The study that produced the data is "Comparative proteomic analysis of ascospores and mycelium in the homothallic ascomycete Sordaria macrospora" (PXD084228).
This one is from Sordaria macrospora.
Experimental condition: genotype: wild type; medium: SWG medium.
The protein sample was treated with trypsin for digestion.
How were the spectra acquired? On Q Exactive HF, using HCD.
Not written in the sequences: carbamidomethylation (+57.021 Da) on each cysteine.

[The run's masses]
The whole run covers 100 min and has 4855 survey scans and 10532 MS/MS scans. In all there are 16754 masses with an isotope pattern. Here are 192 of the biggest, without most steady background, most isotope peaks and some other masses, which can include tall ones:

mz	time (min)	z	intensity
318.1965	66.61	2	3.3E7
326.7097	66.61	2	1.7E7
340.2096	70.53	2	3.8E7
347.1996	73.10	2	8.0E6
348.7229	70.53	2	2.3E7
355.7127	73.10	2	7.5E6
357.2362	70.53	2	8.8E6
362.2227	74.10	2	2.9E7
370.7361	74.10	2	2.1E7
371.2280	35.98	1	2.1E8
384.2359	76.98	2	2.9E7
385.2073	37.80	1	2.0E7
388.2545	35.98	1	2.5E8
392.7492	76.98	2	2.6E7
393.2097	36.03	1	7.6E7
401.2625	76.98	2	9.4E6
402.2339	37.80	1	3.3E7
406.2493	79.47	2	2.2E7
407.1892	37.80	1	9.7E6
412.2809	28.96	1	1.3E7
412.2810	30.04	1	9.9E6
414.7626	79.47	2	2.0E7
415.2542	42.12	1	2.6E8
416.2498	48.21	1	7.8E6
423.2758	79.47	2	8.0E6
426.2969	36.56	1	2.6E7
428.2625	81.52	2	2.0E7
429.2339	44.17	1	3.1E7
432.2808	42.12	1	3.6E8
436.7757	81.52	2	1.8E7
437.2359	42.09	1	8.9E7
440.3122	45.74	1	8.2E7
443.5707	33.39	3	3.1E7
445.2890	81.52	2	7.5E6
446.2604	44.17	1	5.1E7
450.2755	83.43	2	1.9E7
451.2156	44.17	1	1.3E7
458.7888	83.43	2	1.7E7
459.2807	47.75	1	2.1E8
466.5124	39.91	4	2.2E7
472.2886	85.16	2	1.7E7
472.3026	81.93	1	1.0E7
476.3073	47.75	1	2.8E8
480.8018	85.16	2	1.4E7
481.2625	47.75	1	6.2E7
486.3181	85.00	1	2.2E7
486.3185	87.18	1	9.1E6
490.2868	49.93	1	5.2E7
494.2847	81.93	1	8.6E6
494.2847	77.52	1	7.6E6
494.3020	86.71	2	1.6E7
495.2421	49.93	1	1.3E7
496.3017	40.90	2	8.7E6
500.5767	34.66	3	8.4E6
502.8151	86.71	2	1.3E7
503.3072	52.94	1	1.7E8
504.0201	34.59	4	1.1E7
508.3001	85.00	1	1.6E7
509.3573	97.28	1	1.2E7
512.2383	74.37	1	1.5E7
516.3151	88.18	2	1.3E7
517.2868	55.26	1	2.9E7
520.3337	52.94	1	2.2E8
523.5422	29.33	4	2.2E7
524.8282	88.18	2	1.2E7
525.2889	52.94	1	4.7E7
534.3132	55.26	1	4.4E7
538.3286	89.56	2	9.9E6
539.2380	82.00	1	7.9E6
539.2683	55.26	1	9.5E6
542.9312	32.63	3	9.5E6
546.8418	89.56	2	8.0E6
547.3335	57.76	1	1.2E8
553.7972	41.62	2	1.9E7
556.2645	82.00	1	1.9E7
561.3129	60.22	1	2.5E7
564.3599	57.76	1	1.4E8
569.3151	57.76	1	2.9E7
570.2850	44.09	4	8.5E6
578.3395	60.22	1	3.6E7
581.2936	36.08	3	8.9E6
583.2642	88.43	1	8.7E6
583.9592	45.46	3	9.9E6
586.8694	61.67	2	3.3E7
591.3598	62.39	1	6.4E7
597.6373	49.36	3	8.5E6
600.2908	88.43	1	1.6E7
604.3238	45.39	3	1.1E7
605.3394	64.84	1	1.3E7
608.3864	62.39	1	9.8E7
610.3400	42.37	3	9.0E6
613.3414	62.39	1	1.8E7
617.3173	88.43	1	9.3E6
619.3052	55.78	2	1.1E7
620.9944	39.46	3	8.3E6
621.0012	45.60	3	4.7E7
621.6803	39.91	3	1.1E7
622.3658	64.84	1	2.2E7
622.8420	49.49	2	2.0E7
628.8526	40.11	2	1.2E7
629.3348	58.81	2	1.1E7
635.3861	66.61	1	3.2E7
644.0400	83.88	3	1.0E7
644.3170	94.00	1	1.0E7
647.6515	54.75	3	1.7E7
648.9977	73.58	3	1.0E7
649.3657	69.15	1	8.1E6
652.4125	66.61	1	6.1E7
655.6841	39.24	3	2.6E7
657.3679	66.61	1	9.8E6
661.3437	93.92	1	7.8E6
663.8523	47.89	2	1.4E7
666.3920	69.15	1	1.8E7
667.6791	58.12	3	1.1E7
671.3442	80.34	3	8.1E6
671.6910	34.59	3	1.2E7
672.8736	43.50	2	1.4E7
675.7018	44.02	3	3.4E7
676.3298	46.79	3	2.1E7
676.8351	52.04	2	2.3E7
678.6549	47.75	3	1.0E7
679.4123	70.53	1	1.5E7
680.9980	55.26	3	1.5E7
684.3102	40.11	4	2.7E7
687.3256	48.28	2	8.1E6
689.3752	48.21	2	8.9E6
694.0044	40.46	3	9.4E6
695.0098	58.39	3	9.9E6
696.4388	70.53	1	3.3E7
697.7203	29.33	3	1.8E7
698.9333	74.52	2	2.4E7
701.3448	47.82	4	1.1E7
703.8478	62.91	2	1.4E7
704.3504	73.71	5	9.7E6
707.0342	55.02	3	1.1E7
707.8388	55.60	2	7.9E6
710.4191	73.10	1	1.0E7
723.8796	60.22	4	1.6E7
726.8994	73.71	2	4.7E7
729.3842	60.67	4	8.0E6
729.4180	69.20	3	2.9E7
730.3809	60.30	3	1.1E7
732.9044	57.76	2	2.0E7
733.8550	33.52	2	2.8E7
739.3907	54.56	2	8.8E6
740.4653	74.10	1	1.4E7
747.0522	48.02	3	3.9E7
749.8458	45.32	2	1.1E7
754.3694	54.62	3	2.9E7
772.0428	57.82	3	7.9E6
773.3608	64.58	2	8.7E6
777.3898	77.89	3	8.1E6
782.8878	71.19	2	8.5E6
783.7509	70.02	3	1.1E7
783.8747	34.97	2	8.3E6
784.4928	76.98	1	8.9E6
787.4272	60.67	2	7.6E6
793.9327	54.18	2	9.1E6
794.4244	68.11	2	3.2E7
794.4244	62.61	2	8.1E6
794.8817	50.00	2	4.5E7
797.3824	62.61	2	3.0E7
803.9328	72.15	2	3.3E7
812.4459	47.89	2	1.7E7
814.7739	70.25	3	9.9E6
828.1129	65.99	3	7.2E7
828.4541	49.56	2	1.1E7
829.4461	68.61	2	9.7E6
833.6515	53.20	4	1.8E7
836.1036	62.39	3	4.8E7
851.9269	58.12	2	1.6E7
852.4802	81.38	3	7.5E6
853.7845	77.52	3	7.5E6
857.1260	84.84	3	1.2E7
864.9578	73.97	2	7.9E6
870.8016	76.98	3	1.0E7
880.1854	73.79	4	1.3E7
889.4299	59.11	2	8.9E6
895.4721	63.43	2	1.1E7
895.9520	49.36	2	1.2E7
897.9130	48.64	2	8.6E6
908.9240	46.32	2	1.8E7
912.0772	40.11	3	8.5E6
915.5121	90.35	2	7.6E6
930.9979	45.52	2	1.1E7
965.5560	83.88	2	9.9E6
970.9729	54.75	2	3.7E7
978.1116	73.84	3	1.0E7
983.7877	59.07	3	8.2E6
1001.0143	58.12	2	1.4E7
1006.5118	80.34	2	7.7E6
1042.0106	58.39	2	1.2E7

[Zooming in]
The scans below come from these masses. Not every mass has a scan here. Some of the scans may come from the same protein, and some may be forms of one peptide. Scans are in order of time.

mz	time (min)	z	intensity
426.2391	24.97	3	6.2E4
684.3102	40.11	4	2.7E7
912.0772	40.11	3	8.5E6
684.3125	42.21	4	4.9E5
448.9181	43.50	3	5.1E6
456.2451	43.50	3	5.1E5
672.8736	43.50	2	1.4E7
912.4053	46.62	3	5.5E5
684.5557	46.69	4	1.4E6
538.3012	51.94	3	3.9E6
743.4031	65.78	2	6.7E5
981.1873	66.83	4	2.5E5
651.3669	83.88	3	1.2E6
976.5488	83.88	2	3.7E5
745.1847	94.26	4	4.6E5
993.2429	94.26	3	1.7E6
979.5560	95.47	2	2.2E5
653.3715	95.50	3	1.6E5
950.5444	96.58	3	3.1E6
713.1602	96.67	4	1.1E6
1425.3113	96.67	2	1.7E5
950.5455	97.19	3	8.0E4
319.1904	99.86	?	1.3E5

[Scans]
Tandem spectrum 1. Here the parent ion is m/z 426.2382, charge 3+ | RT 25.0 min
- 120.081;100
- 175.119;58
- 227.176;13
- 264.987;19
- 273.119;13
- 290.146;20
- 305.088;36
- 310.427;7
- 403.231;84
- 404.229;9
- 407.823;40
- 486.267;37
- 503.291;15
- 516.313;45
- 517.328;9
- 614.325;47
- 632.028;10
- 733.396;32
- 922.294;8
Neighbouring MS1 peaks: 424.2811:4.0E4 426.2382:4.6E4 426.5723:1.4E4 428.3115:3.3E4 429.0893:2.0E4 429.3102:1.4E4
Annotation: 175.119 = y1, 290.146 = y2, 403.231 = y3, 516.313 = y4, 486.267 = b4, 614.325 = b5, 273.119 = y2-NH3, 227.176 = internal-LI, 120.081 = Imm-F
Match: VRTEQFLIDR - high

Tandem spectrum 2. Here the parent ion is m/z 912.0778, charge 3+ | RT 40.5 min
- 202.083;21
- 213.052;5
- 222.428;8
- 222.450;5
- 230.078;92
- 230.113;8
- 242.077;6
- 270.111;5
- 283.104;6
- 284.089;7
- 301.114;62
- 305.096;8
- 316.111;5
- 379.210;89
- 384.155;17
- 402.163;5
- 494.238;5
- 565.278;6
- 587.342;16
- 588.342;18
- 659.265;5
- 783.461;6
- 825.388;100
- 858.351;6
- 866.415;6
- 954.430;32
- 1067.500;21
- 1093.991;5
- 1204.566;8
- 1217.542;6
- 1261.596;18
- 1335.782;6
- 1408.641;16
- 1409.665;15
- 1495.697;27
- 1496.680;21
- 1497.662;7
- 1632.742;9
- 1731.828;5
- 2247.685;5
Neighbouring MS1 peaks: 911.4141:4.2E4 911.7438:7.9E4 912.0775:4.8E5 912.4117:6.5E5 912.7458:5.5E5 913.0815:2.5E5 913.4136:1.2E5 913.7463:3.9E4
Annotation: 379.210 = y3, 494.238 = y4, 565.278 = y5, 825.388 = y7, 954.430 = y8, 1067.500 = y9, 1204.566 = y10, 1261.596 = y11, 1495.697 = y13, 1632.742 = y14, 1731.828 = y15, 866.415 = y15++, 1217.542 = y21++, 230.078 = b2, 301.114 = b3, 402.163 = b4, 659.265 = b6, 1093.991 = y19-H2O++, 213.052 = b2-NH3, 283.104 = b3-H2O, 284.089 = b3-NH3, 384.155 = b4-H2O, 202.083 = a2, 230.113 = internal-TQ
Match: NDATQEQTDVHSFGHLEPYADGFR - high

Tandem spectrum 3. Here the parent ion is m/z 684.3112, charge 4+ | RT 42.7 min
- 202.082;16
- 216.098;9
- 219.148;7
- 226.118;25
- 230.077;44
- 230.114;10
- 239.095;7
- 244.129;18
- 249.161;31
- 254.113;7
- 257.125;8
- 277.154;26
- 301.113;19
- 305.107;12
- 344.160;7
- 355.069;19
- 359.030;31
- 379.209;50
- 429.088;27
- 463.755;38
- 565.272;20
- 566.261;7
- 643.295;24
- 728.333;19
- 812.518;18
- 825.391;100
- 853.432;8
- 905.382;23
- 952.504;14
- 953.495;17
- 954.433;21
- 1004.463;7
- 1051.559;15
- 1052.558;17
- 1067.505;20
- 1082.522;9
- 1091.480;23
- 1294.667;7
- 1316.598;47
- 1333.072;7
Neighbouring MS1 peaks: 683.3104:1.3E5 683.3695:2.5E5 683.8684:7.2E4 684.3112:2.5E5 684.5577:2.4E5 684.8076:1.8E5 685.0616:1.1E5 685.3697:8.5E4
The same neutral mass as scan 2, in a different charge state, but 2 min later. The peaks in common include that scan's b2, b3, y3, y5, y7, y8 and y9.
Annotation: 379.209 = y3, 565.272 = y5, 728.333 = y6, 825.391 = y7, 954.433 = y8, 1067.505 = y9, 230.077 = b2, 301.113 = b3, 202.082 = a2
Match: NDATQEQTDVHSFGHLEPYADGFR - fairly high

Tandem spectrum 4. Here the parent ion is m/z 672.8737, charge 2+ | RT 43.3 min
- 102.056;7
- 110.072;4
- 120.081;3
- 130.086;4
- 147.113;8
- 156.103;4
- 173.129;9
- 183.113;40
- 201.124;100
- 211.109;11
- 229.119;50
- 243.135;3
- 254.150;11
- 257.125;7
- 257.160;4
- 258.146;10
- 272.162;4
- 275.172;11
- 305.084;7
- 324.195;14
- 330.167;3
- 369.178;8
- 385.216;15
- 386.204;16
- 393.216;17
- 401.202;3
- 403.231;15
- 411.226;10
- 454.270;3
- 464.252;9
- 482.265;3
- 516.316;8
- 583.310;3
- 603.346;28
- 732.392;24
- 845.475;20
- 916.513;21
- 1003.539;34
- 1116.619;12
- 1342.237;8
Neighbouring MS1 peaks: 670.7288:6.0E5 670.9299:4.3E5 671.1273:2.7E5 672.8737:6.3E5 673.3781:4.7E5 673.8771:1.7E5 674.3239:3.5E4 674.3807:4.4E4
Annotation: 147.113 = y1, 275.172 = y2, 403.231 = y3, 516.316 = y4, 603.346 = y5, 732.392 = y6, 845.475 = y7, 916.513 = y8, 1003.539 = y9, 1116.619 = y10, 229.119 = b2, 130.086 = y1-NH3, 257.160 = y2-H2O, 258.146 = y2-NH3, 386.204 = y3-NH3, 211.109 = b2-H2O, 324.195 = b3-H2O, 411.226 = b4-H2O, 482.265 = b5-H2O, 102.056 = a1, 201.124 = a2, 243.135 = internal-LE, 254.150 = internal-LSA-H2O, 257.125 = internal-QQ, 272.162 = internal-LSA, 330.167 = internal-LES, 401.202 = internal-SALE
Match: EVLSALESIQQK - high

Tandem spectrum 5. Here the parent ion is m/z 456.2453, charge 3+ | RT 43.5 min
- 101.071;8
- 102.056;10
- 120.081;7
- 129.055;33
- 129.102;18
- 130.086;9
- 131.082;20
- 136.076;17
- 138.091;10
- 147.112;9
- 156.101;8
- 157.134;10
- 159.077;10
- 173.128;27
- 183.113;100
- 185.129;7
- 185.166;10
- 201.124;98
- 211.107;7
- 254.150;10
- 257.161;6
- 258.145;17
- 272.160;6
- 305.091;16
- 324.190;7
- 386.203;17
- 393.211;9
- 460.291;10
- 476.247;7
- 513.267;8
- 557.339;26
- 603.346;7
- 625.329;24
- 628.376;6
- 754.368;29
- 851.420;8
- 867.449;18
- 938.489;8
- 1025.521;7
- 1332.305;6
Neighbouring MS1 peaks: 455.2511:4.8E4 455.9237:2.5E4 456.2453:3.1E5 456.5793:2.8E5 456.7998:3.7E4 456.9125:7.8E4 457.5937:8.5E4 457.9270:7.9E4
Against scan 4, the neutral mass is about 21.98 Da heavier. Recurring here: that scan's y1 and y5. Moved by the same mass: that scan's y6 to 754.368, y7 to 867.449, y8 to 938.489, y9 to 1025.521.
Annotation: 147.112 = y1, 138.091 = y2++, 603.346 = y5, 754.368 = y6, 867.449 = y7, 938.489 = y8, 1025.521 = y9, 513.267 = y9++, 851.420 = b8, 129.102 = y1-H2O, 130.086 = y1-NH3, 257.161 = y2-H2O, 258.145 = y2-NH3, 386.203 = y3-NH3, 211.107 = b2-H2O, 324.190 = b3-H2O, 102.056 = a1, 201.124 = a2, 131.082 = internal-SA-CO, 157.134 = internal-AL-CO, 159.077 = internal-SA, 185.129 = internal-AL, 254.150 = internal-LSA-H2O, 272.160 = internal-LSA, 101.071 = Imm-Q
Match: EVLSALESIQQK with a sodium ion in place of a proton (+21.982 Da) (unlocalised) - fairly high

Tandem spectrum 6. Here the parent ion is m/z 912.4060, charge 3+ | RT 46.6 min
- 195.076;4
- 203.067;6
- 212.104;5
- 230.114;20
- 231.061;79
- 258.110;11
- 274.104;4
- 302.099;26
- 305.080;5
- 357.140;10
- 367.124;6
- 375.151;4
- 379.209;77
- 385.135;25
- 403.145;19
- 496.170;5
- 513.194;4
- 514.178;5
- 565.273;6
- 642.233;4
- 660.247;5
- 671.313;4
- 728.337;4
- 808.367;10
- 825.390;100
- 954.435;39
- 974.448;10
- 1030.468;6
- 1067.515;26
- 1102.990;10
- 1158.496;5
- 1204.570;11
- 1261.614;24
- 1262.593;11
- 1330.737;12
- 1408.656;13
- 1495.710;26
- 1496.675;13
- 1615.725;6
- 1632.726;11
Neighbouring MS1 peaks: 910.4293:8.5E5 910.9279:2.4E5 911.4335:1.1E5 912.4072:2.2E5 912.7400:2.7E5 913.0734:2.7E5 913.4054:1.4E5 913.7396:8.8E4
Against scan 3, this peptide measures about 0.98 Da heavier. Shared peaks include scan 3's y3, y5, y6, y7, y8 and y9. Shifted by that mass: scan 3's b2 to 231.061, b3 to 302.099.
Annotation: 379.209 = y3, 565.273 = y5, 728.337 = y6, 825.390 = y7, 954.435 = y8, 1067.515 = y9, 1204.570 = y10, 1408.656 = y12, 1495.710 = y13, 974.448 = y17++, 1102.990 = y19++, 231.061 = b2, 302.099 = b3, 403.145 = b4, 660.247 = b6, 808.367 = y7-NH3, 1615.725 = y14-NH3, 385.135 = b4-H2O, 513.194 = b5-H2O, 514.178 = b5-NH3, 642.233 = b6-H2O, 203.067 = a2, 274.104 = a3, 375.151 = a4, 212.104 = internal-TQ-H2O, 230.114 = internal-TQ, 258.110 = internal-QE
Match: N(+0.98)DATQEQTDVHSFGHLEPYADGFR - high

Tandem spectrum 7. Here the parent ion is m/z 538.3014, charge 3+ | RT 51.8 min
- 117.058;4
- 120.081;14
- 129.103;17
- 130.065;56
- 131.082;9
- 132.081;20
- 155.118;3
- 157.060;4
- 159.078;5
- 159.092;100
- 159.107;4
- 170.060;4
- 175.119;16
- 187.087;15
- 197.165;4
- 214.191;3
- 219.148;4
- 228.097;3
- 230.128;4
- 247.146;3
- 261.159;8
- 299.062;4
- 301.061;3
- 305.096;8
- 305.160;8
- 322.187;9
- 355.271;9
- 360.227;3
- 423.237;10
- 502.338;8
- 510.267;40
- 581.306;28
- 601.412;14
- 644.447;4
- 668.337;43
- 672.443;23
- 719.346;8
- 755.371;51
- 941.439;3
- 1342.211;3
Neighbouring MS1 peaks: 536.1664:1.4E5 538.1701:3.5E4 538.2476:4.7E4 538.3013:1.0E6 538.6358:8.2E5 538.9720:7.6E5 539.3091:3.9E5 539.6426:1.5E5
Annotation: 175.119 = y1, 322.187 = y2, 423.237 = y3, 510.267 = y4, 581.306 = y5, 668.337 = y6, 755.371 = y7, 941.439 = y8, 355.271 = b3, 502.338 = b4, 601.412 = b5, 672.443 = b6, 305.160 = y2-NH3, 214.191 = a2, 644.447 = a6, 131.082 = internal-SA-CO, 159.078 = internal-SA, 219.148 = internal-FV-CO, 247.146 = internal-FV, 261.159 = internal-IF, 360.227 = internal-IFV, 120.081 = Imm-F, 159.092 = Imm-W
Match: KLIFVAWSSASTFR - high

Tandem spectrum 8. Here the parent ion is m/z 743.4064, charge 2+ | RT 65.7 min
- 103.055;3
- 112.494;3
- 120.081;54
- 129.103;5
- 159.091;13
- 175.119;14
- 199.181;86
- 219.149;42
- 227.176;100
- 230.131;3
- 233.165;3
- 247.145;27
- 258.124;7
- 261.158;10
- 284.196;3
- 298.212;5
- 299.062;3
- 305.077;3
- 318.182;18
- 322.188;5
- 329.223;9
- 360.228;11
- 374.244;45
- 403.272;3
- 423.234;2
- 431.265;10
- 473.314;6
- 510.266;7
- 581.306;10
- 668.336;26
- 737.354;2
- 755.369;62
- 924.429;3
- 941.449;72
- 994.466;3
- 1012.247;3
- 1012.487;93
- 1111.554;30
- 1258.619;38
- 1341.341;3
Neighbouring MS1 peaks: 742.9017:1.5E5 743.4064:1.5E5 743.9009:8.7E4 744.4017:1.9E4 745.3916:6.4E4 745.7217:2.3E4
Annotation: 175.119 = y1, 322.188 = y2, 423.234 = y3, 510.266 = y4, 581.306 = y5, 668.336 = y6, 755.369 = y7, 941.449 = y8, 1012.487 = y9, 1111.554 = y10, 1258.619 = y11, 227.176 = b2, 374.244 = b3, 473.314 = b4, 737.354 = y7-H2O, 924.429 = y8-NH3, 994.466 = y9-H2O, 199.181 = a2, 219.149 = internal-FV-CO, 230.131 = internal-AW-CO, 233.165 = internal-IF-CO, 247.145 = internal-FV, 258.124 = internal-AW, 261.158 = internal-IF, 318.182 = internal-FVA, 360.228 = internal-IFV, 431.265 = internal-IFVA, 120.081 = Imm-F, 159.091 = Imm-W
Match: LIFVAWSSASTFR picked at isotope +1 - high

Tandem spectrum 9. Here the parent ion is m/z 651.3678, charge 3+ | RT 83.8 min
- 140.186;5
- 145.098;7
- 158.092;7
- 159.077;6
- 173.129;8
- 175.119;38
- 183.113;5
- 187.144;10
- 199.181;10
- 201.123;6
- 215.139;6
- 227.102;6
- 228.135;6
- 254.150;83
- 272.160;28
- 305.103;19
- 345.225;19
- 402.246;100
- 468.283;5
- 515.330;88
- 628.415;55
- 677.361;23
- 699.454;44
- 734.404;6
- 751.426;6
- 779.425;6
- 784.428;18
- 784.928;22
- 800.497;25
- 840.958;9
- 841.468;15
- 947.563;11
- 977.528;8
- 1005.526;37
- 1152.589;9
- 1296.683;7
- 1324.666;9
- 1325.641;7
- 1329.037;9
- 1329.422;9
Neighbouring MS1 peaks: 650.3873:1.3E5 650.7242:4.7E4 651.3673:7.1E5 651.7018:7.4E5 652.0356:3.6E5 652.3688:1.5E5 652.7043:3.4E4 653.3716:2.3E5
Annotation: 175.119 = y1, 345.225 = y3, 402.246 = y4, 515.330 = y5, 628.415 = y6, 699.454 = y7, 800.497 = y8, 947.563 = y9, 677.361 = y13++, 784.428 = y15++, 159.077 = b2, 272.160 = b3, 1005.526 = b10, 1152.589 = b11, 1324.666 = b13, 158.092 = y1-NH3, 254.150 = b3-H2O, 468.283 = b5-H2O, 977.528 = a10, 1296.683 = a13, 173.129 = internal-SL-CO, 183.113 = internal-SL-H2O, 187.144 = internal-LT-CO, 201.123 = internal-SL, 215.139 = internal-LT, 228.135 = internal-IGG, 784.928 = y15++ 13C
Match: ASLLTLSAPEFTALIGGLR plus a sodium ion in place of a proton (+21.982 Da), site not determined - fairly high

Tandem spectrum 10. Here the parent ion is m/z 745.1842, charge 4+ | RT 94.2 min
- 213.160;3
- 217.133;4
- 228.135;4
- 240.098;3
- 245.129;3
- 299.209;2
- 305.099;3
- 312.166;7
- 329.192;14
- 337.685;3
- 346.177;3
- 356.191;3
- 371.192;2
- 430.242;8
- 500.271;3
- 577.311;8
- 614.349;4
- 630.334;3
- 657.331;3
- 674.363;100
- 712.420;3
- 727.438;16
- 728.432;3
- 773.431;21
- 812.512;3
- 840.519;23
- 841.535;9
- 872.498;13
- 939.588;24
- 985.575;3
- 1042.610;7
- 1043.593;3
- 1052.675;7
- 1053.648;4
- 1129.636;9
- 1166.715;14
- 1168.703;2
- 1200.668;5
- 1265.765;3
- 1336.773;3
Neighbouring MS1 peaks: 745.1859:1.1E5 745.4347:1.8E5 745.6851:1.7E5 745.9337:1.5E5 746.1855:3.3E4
Annotation: 329.192 = y3, 430.242 = y4, 577.311 = y5, 674.363 = y6, 337.685 = y6++, 773.431 = y7, 872.498 = y8, 985.575 = y9, 1042.610 = y10, 1129.636 = y11, 1200.668 = y12, 614.349 = b6, 727.438 = b7, 840.519 = b8, 939.588 = b9, 1052.675 = b10, 1166.715 = b12, 312.166 = y3-NH3, 657.331 = y6-NH3, 213.160 = internal-IV, 217.133 = internal-PF-CO, 228.135 = internal-LGG, 245.129 = internal-PF, 346.177 = internal-PFT, 371.192 = internal-LEQ
Match: KVSLADLIVLGGVAALEQASGLVVPFTPGR - high

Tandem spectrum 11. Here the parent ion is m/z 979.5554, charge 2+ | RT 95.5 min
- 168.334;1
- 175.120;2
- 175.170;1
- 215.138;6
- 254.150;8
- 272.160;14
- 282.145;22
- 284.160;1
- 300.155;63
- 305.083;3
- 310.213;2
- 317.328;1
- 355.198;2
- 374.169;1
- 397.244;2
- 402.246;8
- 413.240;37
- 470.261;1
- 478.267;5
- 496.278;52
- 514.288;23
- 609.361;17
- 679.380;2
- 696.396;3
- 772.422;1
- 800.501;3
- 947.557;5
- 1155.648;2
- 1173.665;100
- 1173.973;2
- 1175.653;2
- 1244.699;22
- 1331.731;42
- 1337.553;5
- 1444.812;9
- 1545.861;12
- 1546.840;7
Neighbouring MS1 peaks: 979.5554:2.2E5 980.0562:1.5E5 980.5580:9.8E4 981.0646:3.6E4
Compared with scan 9, the neutral mass is about 6.01 Da heavier. Recurring here: that scan's y1, y4 and y8.
Annotation: 175.120 = y1, 402.246 = y4, 800.501 = y8, 1173.665 = y11, 1244.699 = y12, 1331.731 = y13, 1444.812 = y14, 1545.861 = y15, 300.155 = b3, 413.240 = b4, 514.288 = b5, 1155.648 = y11-H2O, 282.145 = b3-H2O, 496.278 = b5-H2O, 609.361 = b6-H2O, 696.396 = b7-H2O, 272.160 = a3, 215.138 = internal-LT, 374.169 = internal-PEF
Match: (+27.99)-ASLLTLSAPEFTALIGGLR - fairly high

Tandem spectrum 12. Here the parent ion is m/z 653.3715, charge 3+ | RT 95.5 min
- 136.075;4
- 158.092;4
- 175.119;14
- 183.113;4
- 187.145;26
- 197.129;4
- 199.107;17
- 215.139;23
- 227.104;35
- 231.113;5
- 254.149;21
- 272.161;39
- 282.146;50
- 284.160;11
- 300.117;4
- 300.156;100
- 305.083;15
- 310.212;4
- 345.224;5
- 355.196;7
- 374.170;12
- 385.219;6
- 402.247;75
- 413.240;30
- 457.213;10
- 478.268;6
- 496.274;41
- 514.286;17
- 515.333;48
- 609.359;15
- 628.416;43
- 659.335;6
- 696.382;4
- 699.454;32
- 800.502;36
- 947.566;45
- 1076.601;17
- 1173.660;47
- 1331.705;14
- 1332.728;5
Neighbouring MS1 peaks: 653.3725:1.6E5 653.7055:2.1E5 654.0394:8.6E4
The same neutral mass as scan 11, in a different charge state and at about the same time. Shared peaks include that scan's b3, b4, b5, y1, y4, y8 and y11.
Annotation: 175.119 = y1, 345.224 = y3, 402.247 = y4, 515.333 = y5, 628.416 = y6, 699.454 = y7, 800.502 = y8, 947.566 = y9, 1076.601 = y10, 1173.660 = y11, 300.156 = b3, 413.240 = b4, 514.286 = b5, 158.092 = y1-NH3, 385.219 = y4-NH3, 282.146 = b3-H2O, 496.274 = b5-H2O, 609.359 = b6-H2O, 696.382 = b7-H2O, 272.161 = a3, 187.145 = internal-LT-CO, 197.129 = internal-LT-H2O, 199.107 = internal-PE-CO, 215.139 = internal-LT, 227.104 = internal-PE, 374.170 = internal-PEF
Match: (+27.99)-ASLLTLSAPEFTALIGGLR - fairly high

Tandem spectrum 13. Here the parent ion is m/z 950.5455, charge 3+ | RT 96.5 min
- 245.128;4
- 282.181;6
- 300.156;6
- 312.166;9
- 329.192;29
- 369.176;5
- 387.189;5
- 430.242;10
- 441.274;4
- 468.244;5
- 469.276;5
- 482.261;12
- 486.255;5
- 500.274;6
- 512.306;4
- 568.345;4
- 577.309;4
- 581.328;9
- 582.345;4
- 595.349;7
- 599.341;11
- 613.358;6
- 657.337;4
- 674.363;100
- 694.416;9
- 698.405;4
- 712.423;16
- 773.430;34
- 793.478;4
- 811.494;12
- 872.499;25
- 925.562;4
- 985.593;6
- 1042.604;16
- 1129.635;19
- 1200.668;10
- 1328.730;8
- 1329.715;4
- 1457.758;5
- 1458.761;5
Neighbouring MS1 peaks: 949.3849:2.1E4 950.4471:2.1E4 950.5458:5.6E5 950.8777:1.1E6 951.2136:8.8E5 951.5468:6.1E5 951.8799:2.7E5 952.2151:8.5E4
Against scan 10, this peptide measures about 128.09 Da lighter. Recurring here: that scan's y4, y5, y6, y7, y8, y10, y11 and y12. Shifted by that mass: that scan's b6 to 486.255 (b5 here), b7 to 599.341 (b6 here), b8 to 712.423 (b7 here), b9 to 811.494 (b8 here).
Annotation: 329.192 = y3, 430.242 = y4, 577.309 = y5, 674.363 = y6, 773.430 = y7, 872.499 = y8, 1042.604 = y10, 1129.635 = y11, 1200.668 = y12, 1328.730 = y13, 486.255 = b5, 599.341 = b6, 712.423 = b7, 811.494 = b8, 312.166 = y3-NH3, 657.337 = y6-NH3, 282.181 = b3-H2O, 468.244 = b5-H2O, 581.328 = b6-H2O, 694.416 = b7-H2O, 793.478 = b8-H2O, 245.128 = internal-PF, 300.156 = internal-LAD, 387.189 = internal-SLAD, 441.274 = internal-DLIV
Match: VSLADLIVLGGVAALEQASGLVVPFTPGR - high

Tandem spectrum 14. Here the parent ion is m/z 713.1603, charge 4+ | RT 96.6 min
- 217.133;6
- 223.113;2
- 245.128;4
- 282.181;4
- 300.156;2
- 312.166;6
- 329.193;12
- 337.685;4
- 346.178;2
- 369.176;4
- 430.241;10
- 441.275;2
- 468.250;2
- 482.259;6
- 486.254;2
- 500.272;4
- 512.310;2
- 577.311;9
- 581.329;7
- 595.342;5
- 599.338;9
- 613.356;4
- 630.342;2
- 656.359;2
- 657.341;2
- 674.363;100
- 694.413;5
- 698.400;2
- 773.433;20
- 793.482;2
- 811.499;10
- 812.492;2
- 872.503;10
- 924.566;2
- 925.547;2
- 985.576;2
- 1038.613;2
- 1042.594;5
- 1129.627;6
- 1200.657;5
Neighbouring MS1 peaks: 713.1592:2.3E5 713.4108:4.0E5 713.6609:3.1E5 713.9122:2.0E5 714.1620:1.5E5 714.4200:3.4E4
The same neutral mass as scan 13, at another charge and at about the same time. The peaks in common include that scan's y4, y5, y6, y7, y8, y10, y11 and y12.
Annotation: 329.193 = y3, 430.241 = y4, 577.311 = y5, 674.363 = y6, 337.685 = y6++, 773.433 = y7, 872.503 = y8, 985.576 = y9, 1042.594 = y10, 1129.627 = y11, 1200.657 = y12, 486.254 = b5, 599.338 = b6, 811.499 = b8, 924.566 = b9, 1038.613 = b11, 312.166 = y3-NH3, 656.359 = y6-H2O, 657.341 = y6-NH3, 282.181 = b3-H2O, 468.250 = b5-H2O, 581.329 = b6-H2O, 694.413 = b7-H2O, 793.482 = b8-H2O, 217.133 = internal-PF-CO, 245.128 = internal-PF, 300.156 = internal-LAD, 346.178 = internal-PFT
Match: VSLADLIVLGGVAALEQASGLVVPFTPGR - high

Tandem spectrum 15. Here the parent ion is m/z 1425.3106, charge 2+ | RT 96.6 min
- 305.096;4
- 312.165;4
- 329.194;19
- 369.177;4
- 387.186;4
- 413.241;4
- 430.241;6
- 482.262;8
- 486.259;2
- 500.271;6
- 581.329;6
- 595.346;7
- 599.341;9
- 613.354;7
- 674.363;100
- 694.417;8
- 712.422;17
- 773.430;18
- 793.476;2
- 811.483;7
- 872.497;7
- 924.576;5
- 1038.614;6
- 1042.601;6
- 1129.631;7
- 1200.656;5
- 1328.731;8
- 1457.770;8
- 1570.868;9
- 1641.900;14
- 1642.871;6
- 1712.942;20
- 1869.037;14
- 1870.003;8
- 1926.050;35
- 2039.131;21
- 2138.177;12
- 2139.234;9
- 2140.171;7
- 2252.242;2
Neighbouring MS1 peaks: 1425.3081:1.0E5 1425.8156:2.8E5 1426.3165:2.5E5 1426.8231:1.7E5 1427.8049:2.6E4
Same neutral mass as scan 14, in a different charge state and at about the same time. The peaks in common include scan 14's y3, y4, y6, y7, y8, y10, y11 and y12.
Annotation: 329.194 = y3, 430.241 = y4, 674.363 = y6, 773.430 = y7, 872.497 = y8, 1042.601 = y10, 1129.631 = y11, 1200.656 = y12, 1328.731 = y13, 1457.770 = y14, 1570.868 = y15, 1641.900 = y16, 1712.942 = y17, 1869.037 = y19, 1926.050 = y20, 2039.131 = y21, 2138.177 = y22, 486.259 = b5, 599.341 = b6, 712.422 = b7, 811.483 = b8, 924.576 = b9, 1038.614 = b11, 312.165 = y3-NH3, 581.329 = b6-H2O, 694.417 = b7-H2O, 793.476 = b8-H2O, 387.186 = internal-SLAD, 413.241 = internal-LADL
Match: VSLADLIVLGGVAALEQASGLVVPFTPGR - high

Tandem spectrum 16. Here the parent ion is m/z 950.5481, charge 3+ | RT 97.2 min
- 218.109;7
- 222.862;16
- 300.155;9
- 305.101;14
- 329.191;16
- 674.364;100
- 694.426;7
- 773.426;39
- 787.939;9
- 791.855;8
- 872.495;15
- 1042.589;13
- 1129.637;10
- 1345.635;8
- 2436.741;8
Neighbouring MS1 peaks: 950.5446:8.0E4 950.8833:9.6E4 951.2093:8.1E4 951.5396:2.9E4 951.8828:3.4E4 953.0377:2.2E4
Same precursor as scan 13. The peaks in common include that scan's y3, y6, y7, y8, y10 and y11.
Annotation: 329.191 = y3, 674.364 = y6, 773.426 = y7, 872.495 = y8, 1042.589 = y10, 1129.637 = y11, 300.155 = internal-LAD
Match: VSLADLIVLGGVAALEQASGLVVPFTPGR - low

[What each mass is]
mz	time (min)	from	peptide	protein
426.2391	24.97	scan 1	VRTEQFLIDR	katG
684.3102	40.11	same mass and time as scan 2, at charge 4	NDATQEQTDVHSFGHLEPYADGFR	katG
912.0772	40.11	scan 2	NDATQEQTDVHSFGHLEPYADGFR	katG
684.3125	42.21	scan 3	NDATQEQTDVHSFGHLEPYADGFR	katG
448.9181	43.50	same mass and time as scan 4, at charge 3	EVLSALESIQQK	katG
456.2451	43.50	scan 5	EVLSALESIQQK with a sodium ion in place of a proton (+21.982 Da); the site is not settled	katG
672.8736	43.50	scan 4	EVLSALESIQQK	katG
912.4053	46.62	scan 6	N(+0.98)DATQEQTDVHSFGHLEPYADGFR	katG
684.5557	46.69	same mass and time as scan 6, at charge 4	N(+0.98)DATQEQTDVHSFGHLEPYADGFR	katG
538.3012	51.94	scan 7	KLIFVAWSSASTFR	katG
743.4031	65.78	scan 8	LIFVAWSSASTFR picked at isotope +1	katG
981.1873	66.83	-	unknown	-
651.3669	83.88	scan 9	ASLLTLSAPEFTALIGGLR with a sodium ion in place of a proton (+21.982 Da) (unlocalised)	katG
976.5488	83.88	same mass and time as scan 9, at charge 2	ASLLTLSAPEFTALIGGLR with a sodium ion in place of a proton (+21.982 Da) (unlocalised)	katG
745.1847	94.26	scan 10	KVSLADLIVLGGVAALEQASGLVVPFTPGR	katG
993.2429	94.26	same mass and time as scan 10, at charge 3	KVSLADLIVLGGVAALEQASGLVVPFTPGR	katG
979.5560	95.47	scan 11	(+27.99)-ASLLTLSAPEFTALIGGLR	katG
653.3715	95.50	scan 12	(+27.99)-ASLLTLSAPEFTALIGGLR	katG
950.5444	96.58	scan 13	VSLADLIVLGGVAALEQASGLVVPFTPGR	katG
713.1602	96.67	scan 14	VSLADLIVLGGVAALEQASGLVVPFTPGR	katG
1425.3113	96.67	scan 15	VSLADLIVLGGVAALEQASGLVVPFTPGR	katG
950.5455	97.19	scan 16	VSLADLIVLGGVAALEQASGLVVPFTPGR (uncertain)	katG, if the peptide is right
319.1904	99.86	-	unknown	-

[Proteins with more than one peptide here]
- Scans 1, 2, 3, 4, 5, 6, 7, 8, 9, 10, 11, 12, 13, 14 and 15: 8 peptides of Catalase-peroxidase (katG, A0A8S8ZXI8). These scans cover residues 442-455, 486-497, 506-559 and 568-596 of its 716 residues. Scan 16 may belong here too.